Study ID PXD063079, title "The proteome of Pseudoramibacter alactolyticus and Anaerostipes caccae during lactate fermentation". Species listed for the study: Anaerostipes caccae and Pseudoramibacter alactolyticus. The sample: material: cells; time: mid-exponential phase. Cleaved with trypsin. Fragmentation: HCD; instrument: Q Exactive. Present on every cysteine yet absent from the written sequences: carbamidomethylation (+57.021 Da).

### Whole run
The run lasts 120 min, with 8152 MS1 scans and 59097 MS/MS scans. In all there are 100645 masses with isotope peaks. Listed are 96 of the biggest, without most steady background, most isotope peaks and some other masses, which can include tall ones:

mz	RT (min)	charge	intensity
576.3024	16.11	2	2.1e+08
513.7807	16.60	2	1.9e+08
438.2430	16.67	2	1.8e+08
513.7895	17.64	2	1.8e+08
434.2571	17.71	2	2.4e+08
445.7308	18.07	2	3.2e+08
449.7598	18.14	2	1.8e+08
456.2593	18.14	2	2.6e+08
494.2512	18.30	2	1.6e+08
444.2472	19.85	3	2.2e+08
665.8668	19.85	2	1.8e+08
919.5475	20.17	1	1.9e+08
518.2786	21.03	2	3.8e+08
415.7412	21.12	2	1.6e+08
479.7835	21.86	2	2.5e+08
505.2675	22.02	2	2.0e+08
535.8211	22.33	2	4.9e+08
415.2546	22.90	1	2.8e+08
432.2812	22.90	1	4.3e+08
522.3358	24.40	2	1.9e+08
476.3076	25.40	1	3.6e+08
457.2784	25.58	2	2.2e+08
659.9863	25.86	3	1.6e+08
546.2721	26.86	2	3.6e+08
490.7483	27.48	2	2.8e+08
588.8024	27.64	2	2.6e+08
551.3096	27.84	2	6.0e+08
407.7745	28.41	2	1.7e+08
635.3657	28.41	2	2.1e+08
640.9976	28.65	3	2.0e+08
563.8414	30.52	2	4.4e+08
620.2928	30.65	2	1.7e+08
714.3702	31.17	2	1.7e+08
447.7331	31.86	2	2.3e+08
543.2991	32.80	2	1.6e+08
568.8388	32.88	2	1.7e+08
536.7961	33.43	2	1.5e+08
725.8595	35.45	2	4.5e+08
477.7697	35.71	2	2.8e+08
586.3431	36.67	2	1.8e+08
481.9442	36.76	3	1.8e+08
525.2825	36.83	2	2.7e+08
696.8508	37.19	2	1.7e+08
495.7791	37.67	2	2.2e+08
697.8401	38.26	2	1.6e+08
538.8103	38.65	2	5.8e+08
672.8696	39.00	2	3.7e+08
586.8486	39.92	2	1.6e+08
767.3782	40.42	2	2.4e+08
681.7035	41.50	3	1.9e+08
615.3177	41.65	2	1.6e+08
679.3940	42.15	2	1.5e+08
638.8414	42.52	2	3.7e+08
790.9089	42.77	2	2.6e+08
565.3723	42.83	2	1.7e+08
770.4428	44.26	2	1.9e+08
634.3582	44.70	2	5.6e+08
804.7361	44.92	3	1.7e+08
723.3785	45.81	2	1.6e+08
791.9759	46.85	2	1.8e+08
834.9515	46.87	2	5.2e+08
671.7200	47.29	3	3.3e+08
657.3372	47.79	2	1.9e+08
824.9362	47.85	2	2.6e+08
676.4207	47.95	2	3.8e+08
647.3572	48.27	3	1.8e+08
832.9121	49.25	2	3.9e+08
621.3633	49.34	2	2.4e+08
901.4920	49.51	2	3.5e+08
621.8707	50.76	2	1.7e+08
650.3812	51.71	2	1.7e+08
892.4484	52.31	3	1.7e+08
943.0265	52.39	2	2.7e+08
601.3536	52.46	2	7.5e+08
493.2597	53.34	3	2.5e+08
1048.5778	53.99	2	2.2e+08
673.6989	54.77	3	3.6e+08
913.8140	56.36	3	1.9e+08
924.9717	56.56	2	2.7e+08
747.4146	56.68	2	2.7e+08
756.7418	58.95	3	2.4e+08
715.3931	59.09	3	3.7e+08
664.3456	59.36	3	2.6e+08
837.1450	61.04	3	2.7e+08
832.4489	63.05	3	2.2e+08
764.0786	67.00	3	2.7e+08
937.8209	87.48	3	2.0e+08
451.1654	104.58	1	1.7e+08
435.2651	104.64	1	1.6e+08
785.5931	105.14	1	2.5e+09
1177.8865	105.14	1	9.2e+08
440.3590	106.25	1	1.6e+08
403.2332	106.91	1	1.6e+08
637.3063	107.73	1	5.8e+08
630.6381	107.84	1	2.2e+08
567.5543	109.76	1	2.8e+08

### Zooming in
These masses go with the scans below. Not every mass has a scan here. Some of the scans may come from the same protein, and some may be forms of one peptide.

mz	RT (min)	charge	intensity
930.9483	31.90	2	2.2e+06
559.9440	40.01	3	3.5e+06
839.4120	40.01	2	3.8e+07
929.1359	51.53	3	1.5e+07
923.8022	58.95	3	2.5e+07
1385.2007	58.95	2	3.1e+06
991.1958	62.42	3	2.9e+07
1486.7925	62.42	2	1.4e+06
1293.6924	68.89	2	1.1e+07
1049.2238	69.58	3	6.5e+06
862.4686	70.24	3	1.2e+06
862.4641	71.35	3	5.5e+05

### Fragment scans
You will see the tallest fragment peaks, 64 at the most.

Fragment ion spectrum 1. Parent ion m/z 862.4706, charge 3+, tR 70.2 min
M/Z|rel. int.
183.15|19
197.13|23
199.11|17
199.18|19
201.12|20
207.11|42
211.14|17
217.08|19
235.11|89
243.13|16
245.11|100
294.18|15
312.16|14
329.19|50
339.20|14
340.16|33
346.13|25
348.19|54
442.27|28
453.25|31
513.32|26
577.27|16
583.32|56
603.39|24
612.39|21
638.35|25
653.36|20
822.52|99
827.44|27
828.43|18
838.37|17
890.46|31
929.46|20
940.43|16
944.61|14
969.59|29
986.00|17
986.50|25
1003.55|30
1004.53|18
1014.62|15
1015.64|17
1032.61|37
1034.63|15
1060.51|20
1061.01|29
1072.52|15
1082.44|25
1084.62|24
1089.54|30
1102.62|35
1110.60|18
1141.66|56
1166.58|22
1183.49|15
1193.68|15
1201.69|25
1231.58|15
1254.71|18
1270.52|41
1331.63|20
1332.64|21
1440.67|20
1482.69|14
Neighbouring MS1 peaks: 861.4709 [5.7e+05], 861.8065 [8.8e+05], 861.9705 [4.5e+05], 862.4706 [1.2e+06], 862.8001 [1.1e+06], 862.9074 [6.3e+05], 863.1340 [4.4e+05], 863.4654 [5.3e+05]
Assignments:
| m/z | ion |
|---|---|
| 329.19 | y3 |
| 513.32 | y5 |
| 612.39 | y6 |
| 822.52 | y8 |
| 969.59 | y9 |
| 1084.62 | y10 |
| 1141.66 | y11 |
| 1254.71 | y12 |
| 986.50 | y18^2+ |
| 442.27 | b5 |
| 1089.54 | b11 |
| 1331.63 | b13 |
| 312.16 | y3-NH3 |
| 339.20 | int(AIPG) |
Top candidate: VATGLTADCTVLEIGDFPLVAIPGR, 90%

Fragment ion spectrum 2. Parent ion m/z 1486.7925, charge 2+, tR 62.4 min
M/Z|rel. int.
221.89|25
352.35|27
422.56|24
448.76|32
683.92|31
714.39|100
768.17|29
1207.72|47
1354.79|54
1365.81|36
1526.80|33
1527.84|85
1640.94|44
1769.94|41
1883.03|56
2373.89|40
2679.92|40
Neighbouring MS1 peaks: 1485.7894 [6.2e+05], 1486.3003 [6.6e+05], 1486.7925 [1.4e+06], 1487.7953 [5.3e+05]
Assignments:
| m/z | ion |
|---|---|
| 714.39 | y6 |
| 1207.72 | y11 |
| 1354.79 | y12 |
| 1526.80 | y14 |
Top candidate: VATGLTADCTVLEIGDFPLVAIPGREQK selected as M+2, 60%

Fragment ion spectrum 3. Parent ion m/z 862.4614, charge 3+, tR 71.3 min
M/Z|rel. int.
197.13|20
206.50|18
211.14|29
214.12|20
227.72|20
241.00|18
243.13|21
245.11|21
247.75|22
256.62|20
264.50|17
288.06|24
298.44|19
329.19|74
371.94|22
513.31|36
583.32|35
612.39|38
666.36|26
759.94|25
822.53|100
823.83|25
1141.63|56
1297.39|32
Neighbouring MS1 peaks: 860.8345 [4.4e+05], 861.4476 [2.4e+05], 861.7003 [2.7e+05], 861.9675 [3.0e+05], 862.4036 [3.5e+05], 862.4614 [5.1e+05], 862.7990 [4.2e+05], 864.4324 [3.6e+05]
Same precursor as scan 1. Recurring here: scan 1's y3, y5, y6, y8 and y11.
Assignments:
| m/z | ion |
|---|---|
| 329.19 | y3 |
| 513.31 | y5 |
| 612.39 | y6 |
| 822.53 | y8 |
| 1141.63 | y11 |
| 211.14 | int(PL) |
| 243.13 | int(LE) |
Top candidate: VATGLTADCTVLEIGDFPLVAIPGR, 60%

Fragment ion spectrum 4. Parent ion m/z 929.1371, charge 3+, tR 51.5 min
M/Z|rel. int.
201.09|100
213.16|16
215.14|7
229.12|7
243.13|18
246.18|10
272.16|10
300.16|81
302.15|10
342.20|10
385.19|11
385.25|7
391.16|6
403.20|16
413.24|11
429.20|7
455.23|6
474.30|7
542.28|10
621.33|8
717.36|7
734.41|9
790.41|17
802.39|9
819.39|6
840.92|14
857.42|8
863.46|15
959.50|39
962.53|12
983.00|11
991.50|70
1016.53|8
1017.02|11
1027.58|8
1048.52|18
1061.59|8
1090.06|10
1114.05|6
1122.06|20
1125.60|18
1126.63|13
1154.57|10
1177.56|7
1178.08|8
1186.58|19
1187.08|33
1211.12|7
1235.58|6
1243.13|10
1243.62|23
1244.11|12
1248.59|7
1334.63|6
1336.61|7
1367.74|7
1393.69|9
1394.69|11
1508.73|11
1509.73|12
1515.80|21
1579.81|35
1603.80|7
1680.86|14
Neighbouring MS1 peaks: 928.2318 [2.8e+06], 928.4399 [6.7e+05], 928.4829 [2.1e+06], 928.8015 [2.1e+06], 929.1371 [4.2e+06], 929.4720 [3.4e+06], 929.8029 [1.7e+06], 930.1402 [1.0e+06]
Assignments:
| m/z | ion |
|---|---|
| 246.18 | y2 |
| 474.30 | y4 |
| 621.33 | y5 |
| 734.41 | y6 |
| 863.46 | y7 |
| 962.53 | y8 |
| 1125.60 | y9 |
| 1367.74 | y11 |
| 1579.81 | y13 |
| 790.41 | y13^2+ |
| 1680.86 | y14 |
| 840.92 | y14^2+ |
| 991.50 | y17^2+ |
| 1048.52 | y18^2+ |
| 1122.06 | y19^2+ |
| 1186.58 | y20^2+ |
| 1243.13 | y21^2+ |
| 201.09 | b2 |
| 300.16 | b3 |
| 413.24 | b4 |
| 542.28 | b5 |
| 1061.59 | y9-CH4SO |
| 1515.80 | y13-CH4SO |
| 959.50 | y17-CH4SO^2+ |
| 983.00 | y17-NH3^2+ |
| 1090.06 | y19-CH4SO^2+ |
| 1177.56 | y20-H2O^2+ |
| 1178.08 | y20-NH3^2+ |
| 1211.12 | y21-CH4SO^2+ |
| 272.16 | a3 |
| 385.25 | a4 |
| 213.16 | int(VI) |
| 215.14 | int(IE-CO) |
| 229.12 | int(EV) |
| 243.13 | int(IE) |
| 302.15 | int(PGF) |
| 342.20 | int(EVI) |
| 391.16 | int(EFN) |
| 403.20 | int(PGFT) |
| 455.23 | int(PDNK) |
| 717.36 | int(PDNKYV) |
| 1187.08 | y20^2+ isotope |
Top candidate: AEVIEFNPGFTPDNKYVEIM[+15.9949]EVVK selected as M+1, 99%

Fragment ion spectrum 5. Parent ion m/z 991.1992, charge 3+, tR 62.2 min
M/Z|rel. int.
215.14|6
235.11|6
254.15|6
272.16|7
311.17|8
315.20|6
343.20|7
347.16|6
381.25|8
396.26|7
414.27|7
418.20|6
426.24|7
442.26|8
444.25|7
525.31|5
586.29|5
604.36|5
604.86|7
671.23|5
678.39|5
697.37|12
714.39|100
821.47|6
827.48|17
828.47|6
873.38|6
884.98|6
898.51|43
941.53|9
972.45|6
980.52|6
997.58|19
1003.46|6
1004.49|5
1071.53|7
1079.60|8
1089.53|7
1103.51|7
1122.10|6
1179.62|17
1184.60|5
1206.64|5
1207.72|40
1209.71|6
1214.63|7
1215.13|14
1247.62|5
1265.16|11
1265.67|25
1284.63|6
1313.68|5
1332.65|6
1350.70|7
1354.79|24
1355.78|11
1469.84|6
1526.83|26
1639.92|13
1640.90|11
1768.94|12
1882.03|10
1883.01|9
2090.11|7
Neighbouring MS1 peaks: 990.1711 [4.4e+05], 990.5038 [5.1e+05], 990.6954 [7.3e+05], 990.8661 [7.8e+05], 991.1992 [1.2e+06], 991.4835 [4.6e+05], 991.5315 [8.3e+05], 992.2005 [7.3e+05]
Assignments:
| m/z | ion |
|---|---|
| 714.39 | y6 |
| 827.48 | y7 |
| 898.51 | y8 |
| 997.58 | y9 |
| 1207.72 | y11 |
| 604.36 | y11^2+ |
| 1354.79 | y12 |
| 1469.84 | y13 |
| 1526.83 | y14 |
| 1639.92 | y15 |
| 1768.94 | y16 |
| 884.98 | y16^2+ |
| 1882.03 | y17 |
| 941.53 | y17^2+ |
| 1214.63 | y22^2+ |
| 1265.16 | y23^2+ |
| 272.16 | b3 |
| 442.26 | b5 |
| 1089.53 | b11 |
| 697.37 | y6-NH3 |
| 254.15 | b3-H2O |
| 311.17 | b4-H2O |
| 525.31 | b6-H2O |
| 972.45 | b10-H2O |
| 1071.53 | b11-H2O |
| 1184.60 | b12-H2O |
| 414.27 | a5 |
| 215.14 | int(LT) |
| 343.20 | int(ATGL) |
| 381.25 | int(PLVA) |
| 604.86 | y11^2+ isotope |
| 1215.13 | y22^2+ isotope |
| 1265.67 | y23^2+ isotope |
Top candidate: VATGLTADCTVLEIGDFPLVAIPGREQK selected as M+1, 99%

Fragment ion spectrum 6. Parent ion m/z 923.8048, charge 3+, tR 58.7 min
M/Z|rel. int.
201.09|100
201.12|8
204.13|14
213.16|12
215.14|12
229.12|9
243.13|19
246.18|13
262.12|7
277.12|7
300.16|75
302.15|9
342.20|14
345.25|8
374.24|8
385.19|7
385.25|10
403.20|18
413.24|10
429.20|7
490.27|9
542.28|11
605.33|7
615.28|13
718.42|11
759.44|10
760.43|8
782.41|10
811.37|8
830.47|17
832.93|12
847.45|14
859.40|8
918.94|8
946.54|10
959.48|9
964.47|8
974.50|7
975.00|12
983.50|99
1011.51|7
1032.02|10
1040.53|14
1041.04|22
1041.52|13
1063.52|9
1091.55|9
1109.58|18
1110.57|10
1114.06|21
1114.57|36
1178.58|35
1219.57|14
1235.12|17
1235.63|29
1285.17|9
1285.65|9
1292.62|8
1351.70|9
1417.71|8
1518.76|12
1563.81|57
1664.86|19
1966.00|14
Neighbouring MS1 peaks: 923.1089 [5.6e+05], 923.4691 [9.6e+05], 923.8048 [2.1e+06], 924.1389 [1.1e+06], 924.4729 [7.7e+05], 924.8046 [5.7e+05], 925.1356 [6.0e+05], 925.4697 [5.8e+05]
Assignments:
| m/z | ion |
|---|---|
| 246.18 | y2 |
| 345.25 | y3 |
| 605.33 | y5 |
| 718.42 | y6 |
| 946.54 | y8 |
| 1109.58 | y9 |
| 1563.81 | y13 |
| 782.41 | y13^2+ |
| 1664.86 | y14 |
| 832.93 | y14^2+ |
| 1966.00 | y17 |
| 983.50 | y17^2+ |
| 1040.53 | y18^2+ |
| 1114.06 | y19^2+ |
| 1178.58 | y20^2+ |
| 1235.12 | y21^2+ |
| 201.09 | b2 |
| 300.16 | b3 |
| 413.24 | b4 |
| 542.28 | b5 |
| 974.50 | y17-H2O^2+ |
| 975.00 | y17-NH3^2+ |
| 1032.02 | y18-NH3^2+ |
| 385.25 | a4 |
| 201.12 | int(EV-CO) |
| 213.16 | int(VI) |
| 215.14 | int(IE-CO) |
| 229.12 | int(EV) |
| 243.13 | int(IE) |
| 262.12 | int(FN) |
| 277.12 | int(EF) |
| 302.15 | int(PGF) |
| 342.20 | int(EVI) |
| 403.20 | int(PGFT) |
| 1041.04 | y18^2+ isotope |
| 1114.57 | y19^2+ isotope |
| 1235.63 | y21^2+ isotope |
Top candidate: AEVIEFNPGFTPDNKYVEIMEVVK selected as M+1, 99%

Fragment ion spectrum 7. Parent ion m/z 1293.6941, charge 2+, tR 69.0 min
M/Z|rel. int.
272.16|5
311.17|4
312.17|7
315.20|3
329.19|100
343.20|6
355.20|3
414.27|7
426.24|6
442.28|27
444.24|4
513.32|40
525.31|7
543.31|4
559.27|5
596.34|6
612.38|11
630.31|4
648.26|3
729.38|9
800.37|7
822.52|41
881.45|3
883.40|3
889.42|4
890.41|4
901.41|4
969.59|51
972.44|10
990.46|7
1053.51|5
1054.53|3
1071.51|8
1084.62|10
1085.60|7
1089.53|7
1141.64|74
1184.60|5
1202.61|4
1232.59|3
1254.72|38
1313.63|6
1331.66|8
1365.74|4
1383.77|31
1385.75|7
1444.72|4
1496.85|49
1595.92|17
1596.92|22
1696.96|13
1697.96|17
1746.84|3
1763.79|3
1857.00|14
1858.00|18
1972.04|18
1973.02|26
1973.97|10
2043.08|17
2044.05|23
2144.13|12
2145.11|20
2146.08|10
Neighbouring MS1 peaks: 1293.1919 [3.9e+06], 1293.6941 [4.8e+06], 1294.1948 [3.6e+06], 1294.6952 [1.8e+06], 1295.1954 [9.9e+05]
Assignments:
| m/z | ion |
|---|---|
| 329.19 | y3 |
| 442.28 | y4 |
| 513.32 | y5 |
| 612.38 | y6 |
| 822.52 | y8 |
| 969.59 | y9 |
| 1084.62 | y10 |
| 1141.64 | y11 |
| 1254.72 | y12 |
| 1383.77 | y13 |
| 1496.85 | y14 |
| 1595.92 | y15 |
| 1696.96 | y16 |
| 1857.00 | y17 |
| 1972.04 | y18 |
| 2043.08 | y19 |
| 272.16 | b3 |
| 543.31 | b6 |
| 729.38 | b8 |
| 889.42 | b9 |
| 990.46 | b10 |
| 1089.53 | b11 |
| 1202.61 | b12 |
| 1331.66 | b13 |
| 1444.72 | b14 |
| 1973.97 | b19 |
| 312.17 | y3-NH3 |
| 1365.74 | y13-H2O |
| 311.17 | b4-H2O |
| 525.31 | b6-H2O |
| 596.34 | b7-H2O |
| 972.44 | b10-H2O |
| 1071.51 | b11-H2O |
| 1184.60 | b12-H2O |
| 1313.63 | b13-H2O |
| 343.20 | int(ATGL) |
| 1596.92 | y15 isotope |
| 1697.96 | y16 isotope |
| 1858.00 | y17 isotope |
Top candidate: VATGLTADCTVLEIGDFPLVAIPGR selected as M+1, 99%

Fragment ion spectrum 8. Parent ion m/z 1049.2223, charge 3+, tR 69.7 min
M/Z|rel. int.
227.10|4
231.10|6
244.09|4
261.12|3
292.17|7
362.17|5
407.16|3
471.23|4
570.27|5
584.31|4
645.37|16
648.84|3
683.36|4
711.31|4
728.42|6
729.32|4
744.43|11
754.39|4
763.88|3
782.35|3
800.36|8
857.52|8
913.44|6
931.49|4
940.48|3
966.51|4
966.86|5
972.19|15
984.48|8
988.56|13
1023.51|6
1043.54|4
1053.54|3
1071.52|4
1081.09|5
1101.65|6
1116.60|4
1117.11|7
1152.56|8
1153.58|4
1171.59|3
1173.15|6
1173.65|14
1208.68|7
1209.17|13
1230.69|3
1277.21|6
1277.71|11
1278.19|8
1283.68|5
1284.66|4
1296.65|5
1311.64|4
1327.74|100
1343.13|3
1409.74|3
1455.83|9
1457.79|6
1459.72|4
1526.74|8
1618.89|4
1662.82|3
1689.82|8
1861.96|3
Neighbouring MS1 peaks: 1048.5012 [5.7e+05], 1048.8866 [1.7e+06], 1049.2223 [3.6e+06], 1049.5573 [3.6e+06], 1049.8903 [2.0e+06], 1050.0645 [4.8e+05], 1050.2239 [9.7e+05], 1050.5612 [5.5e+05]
Assignments:
| m/z | ion |
|---|---|
| 645.37 | y7 |
| 744.43 | y8 |
| 857.52 | y9 |
| 988.56 | y10 |
| 1101.65 | y11 |
| 1230.69 | y12 |
| 1327.74 | y13 |
| 1455.83 | y14 |
| 728.42 | y14^2+ |
| 1618.89 | y15 |
| 1861.96 | y17 |
| 931.49 | y17^2+ |
| 1081.09 | y20^2+ |
| 1116.60 | y21^2+ |
| 1173.15 | y22^2+ |
| 1208.68 | y23^2+ |
| 1277.21 | y24^2+ |
| 1457.79 | y27^2+ |
| 972.19 | y27^3+ |
| 231.10 | b2 |
| 729.32 | b6 |
| 800.36 | b7 |
| 913.44 | b8 |
| 984.48 | b9 |
| 1071.52 | b10 |
| 1283.68 | b12 |
| 1526.74 | b14 |
| 763.88 | b14^2+ |
| 1689.82 | b15 |
| 711.31 | b6-H2O |
| 782.35 | b7-H2O |
| 1152.56 | b11-H2O |
| 227.10 | int(EP) |
| 244.09 | int(NE) |
| 261.12 | int(PY) |
| 292.17 | int(YK) |
| 362.17 | int(PYT) |
| 407.16 | int(NEY) |
| 570.27 | int(PYTHA) |
| 584.31 | int(PEIML) |
| 1173.65 | y22^2+ isotope |
| 1209.17 | y23^2+ isotope |
| 1277.71 | y24^2+ isotope |
Top candidate: TEPYTHALASVINEYKPEIMLVGATAIGR selected as M+1, 99%

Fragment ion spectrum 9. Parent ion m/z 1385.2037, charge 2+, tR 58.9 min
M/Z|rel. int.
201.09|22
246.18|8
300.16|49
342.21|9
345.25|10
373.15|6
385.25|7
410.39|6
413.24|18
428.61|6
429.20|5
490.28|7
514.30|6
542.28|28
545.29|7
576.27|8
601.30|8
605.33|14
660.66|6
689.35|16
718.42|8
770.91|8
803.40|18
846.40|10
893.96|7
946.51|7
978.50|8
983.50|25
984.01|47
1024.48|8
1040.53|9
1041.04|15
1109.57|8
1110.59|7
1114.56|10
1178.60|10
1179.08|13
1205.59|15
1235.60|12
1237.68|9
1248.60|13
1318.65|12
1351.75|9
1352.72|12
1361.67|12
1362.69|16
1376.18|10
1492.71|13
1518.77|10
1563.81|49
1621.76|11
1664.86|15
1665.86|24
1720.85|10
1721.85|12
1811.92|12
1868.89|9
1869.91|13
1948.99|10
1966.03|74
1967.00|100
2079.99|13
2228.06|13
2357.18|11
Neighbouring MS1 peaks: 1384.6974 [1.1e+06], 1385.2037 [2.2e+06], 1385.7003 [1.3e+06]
Assignments:
| m/z | ion |
|---|---|
| 246.18 | y2 |
| 345.25 | y3 |
| 605.33 | y5 |
| 718.42 | y6 |
| 946.51 | y8 |
| 1237.68 | y10 |
| 1351.75 | y11 |
| 1563.81 | y13 |
| 1664.86 | y14 |
| 1811.92 | y15 |
| 1966.03 | y17 |
| 983.50 | y17^2+ |
| 1040.53 | y18^2+ |
| 1178.60 | y20^2+ |
| 201.09 | b2 |
| 300.16 | b3 |
| 413.24 | b4 |
| 542.28 | b5 |
| 689.35 | b6 |
| 803.40 | b7 |
| 1205.59 | b11 |
| 1948.99 | y17-NH3 |
| 385.25 | a4 |
| 1376.18 | precursor-NH3^2+ |
| 342.21 | int(EVI) |
| 984.01 | y17^2+ isotope |
| 1041.04 | y18^2+ isotope |
| 1665.86 | y14 isotope |
Top candidate: AEVIEFNPGFTPDNKYVEIMEVVK selected as M+1, 98%

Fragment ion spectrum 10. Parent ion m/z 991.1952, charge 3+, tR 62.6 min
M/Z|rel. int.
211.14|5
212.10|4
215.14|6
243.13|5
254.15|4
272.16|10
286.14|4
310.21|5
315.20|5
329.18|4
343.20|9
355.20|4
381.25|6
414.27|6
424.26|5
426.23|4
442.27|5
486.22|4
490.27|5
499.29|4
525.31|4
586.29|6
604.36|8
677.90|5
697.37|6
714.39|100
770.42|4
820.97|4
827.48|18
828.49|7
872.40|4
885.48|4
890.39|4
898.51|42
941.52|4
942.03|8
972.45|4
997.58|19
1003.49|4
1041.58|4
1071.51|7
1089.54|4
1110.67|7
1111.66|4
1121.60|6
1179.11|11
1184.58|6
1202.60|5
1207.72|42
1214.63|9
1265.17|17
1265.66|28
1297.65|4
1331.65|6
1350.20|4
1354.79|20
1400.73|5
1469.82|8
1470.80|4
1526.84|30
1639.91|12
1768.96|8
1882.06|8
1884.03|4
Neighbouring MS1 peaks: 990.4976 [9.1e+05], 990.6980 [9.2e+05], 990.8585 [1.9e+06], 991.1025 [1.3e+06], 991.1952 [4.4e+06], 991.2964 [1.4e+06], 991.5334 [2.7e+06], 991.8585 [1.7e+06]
Assignments:
| m/z | ion |
|---|---|
| 714.39 | y6 |
| 827.48 | y7 |
| 898.51 | y8 |
| 997.58 | y9 |
| 499.29 | y9^2+ |
| 1110.67 | y10 |
| 1207.72 | y11 |
| 604.36 | y11^2+ |
| 1354.79 | y12 |
| 677.90 | y12^2+ |
| 1469.82 | y13 |
| 1526.84 | y14 |
| 1639.91 | y15 |
| 1768.96 | y16 |
| 1882.06 | y17 |
| 941.52 | y17^2+ |
| 1041.58 | y19^2+ |
| 1121.60 | y20^2+ |
| 1179.11 | y21^2+ |
| 1214.63 | y22^2+ |
| 1265.17 | y23^2+ |
| 1350.20 | y25^2+ |
| 1400.73 | y26^2+ |
| 272.16 | b3 |
| 329.18 | b4 |
| 442.27 | b5 |
| 1089.54 | b11 |
| 1202.60 | b12 |
| 1331.65 | b13 |
| 697.37 | y6-NH3 |
| 254.15 | b3-H2O |
| 424.26 | b5-H2O |
| 525.31 | b6-H2O |
| 972.45 | b10-H2O |
| 1071.51 | b11-H2O |
| 414.27 | a5 |
| 211.14 | int(PL) |
| 215.14 | int(LT) |
| 243.13 | int(LE) |
| 286.14 | int(IGD) |
| 310.21 | int(PLV) |
| 343.20 | int(ATGL) |
| 381.25 | int(PLVA) |
| 942.03 | y17^2+ isotope |
Top candidate: VATGLTADCTVLEIGDFPLVAIPGREQK selected as M+1, 99%

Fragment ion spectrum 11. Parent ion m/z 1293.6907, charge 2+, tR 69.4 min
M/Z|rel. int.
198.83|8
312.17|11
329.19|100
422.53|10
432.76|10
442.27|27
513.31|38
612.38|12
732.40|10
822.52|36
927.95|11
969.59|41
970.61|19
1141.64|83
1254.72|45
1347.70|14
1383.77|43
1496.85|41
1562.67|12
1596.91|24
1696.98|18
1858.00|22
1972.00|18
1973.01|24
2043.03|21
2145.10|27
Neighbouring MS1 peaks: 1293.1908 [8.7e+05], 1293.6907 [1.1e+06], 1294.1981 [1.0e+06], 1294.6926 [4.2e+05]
Assignments:
| m/z | ion |
|---|---|
| 329.19 | y3 |
| 513.31 | y5 |
| 612.38 | y6 |
| 822.52 | y8 |
| 969.59 | y9 |
| 1141.64 | y11 |
| 1254.72 | y12 |
| 1383.77 | y13 |
| 1496.85 | y14 |
| 1696.98 | y16 |
| 312.17 | y3-NH3 |
Top candidate: VATGLTADCTVLEIGDFPLVAIPGR selected as M+1, 99%

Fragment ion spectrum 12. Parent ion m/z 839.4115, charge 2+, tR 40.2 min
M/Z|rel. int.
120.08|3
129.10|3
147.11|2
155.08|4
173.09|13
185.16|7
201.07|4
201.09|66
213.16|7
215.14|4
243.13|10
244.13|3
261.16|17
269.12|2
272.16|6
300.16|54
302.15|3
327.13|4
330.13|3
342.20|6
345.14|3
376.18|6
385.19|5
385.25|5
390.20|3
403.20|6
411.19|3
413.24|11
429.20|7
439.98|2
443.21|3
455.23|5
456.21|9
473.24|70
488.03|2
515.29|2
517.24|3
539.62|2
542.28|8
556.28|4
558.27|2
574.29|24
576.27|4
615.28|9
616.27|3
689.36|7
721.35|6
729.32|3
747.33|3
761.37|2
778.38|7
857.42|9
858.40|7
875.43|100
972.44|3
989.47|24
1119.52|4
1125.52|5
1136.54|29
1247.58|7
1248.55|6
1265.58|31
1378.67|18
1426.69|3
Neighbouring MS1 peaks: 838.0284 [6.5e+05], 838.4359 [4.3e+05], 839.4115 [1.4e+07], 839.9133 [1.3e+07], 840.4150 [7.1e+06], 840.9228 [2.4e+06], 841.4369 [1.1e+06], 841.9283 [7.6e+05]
Assignments:
| m/z | ion |
|---|---|
| 147.11 | y1 |
| 261.16 | y2 |
| 376.18 | y3 |
| 473.24 | y4 |
| 574.29 | y5 |
| 721.35 | y6 |
| 778.38 | y7 |
| 875.43 | y8 |
| 989.47 | y9 |
| 1136.54 | y10 |
| 1265.58 | y11 |
| 1378.67 | y12 |
| 201.09 | b2 |
| 300.16 | b3 |
| 413.24 | b4 |
| 542.28 | b5 |
| 689.36 | b6 |
| 129.10 | y1-H2O |
| 244.13 | y2-NH3 |
| 455.23 | y4-H2O |
| 456.21 | y4-NH3 |
| 556.28 | y5-H2O |
| 857.42 | y8-H2O |
| 858.40 | y8-NH3 |
| 972.44 | y9-NH3 |
| 1119.52 | y10-NH3 |
| 1247.58 | y11-H2O |
| 1248.55 | y11-NH3 |
| 173.09 | a2 |
| 272.16 | a3 |
| 385.25 | a4 |
| 155.08 | int(PG) |
| 185.16 | int(VI-CO) |
| 213.16 | int(VI) |
| 215.14 | int(IE-CO) |
| 243.13 | int(IE) |
| 269.12 | int(NPG) |
| 302.15 | int(PGF) |
| 327.13 | int(PDN) |
| 342.20 | int(EVI) |
| 390.20 | int(IEF) |
| 403.20 | int(PGFT) |
| 615.28 | int(PGFTPD) |
| 120.08 | F immonium |
Top candidate: AEVIEFNPGFTPDNK, 99%

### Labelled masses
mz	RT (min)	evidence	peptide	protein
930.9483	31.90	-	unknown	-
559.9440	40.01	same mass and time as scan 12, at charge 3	AEVIEFNPGFTPDNK	etfA
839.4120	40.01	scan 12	AEVIEFNPGFTPDNK	etfA
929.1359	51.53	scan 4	AEVIEFNPGFTPDNKYVEIM[+15.9949]EVVK selected as M+1	etfA
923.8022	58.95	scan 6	AEVIEFNPGFTPDNKYVEIMEVVK selected as M+1	etfA
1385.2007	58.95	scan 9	AEVIEFNPGFTPDNKYVEIMEVVK selected as M+1	etfA
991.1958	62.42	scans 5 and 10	VATGLTADCTVLEIGDFPLVAIPGREQK selected as M+1	etfA
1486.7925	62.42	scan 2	VATGLTADCTVLEIGDFPLVAIPGREQK selected as M+2 (uncertain)	etfA, if the peptide is right
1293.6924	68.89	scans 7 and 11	VATGLTADCTVLEIGDFPLVAIPGR selected as M+1	etfA
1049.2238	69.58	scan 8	TEPYTHALASVINEYKPEIMLVGATAIGR selected as M+1	etfA
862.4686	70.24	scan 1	VATGLTADCTVLEIGDFPLVAIPGR	etfA
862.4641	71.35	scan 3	VATGLTADCTVLEIGDFPLVAIPGR (uncertain)	etfA, if the peptide is right

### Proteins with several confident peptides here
- Scans 1, 4, 5, 6, 7, 8, 9, 10, 11 and 12: 5 peptides of Electron transfer flavoprotein FAD-binding domain protein (etfA, B0M9M9, Anaerostipes caccae). These scans cover residues 79-107, 117-144 and 191-214 of its 345 residues. Scans 2 and 3 may belong here too.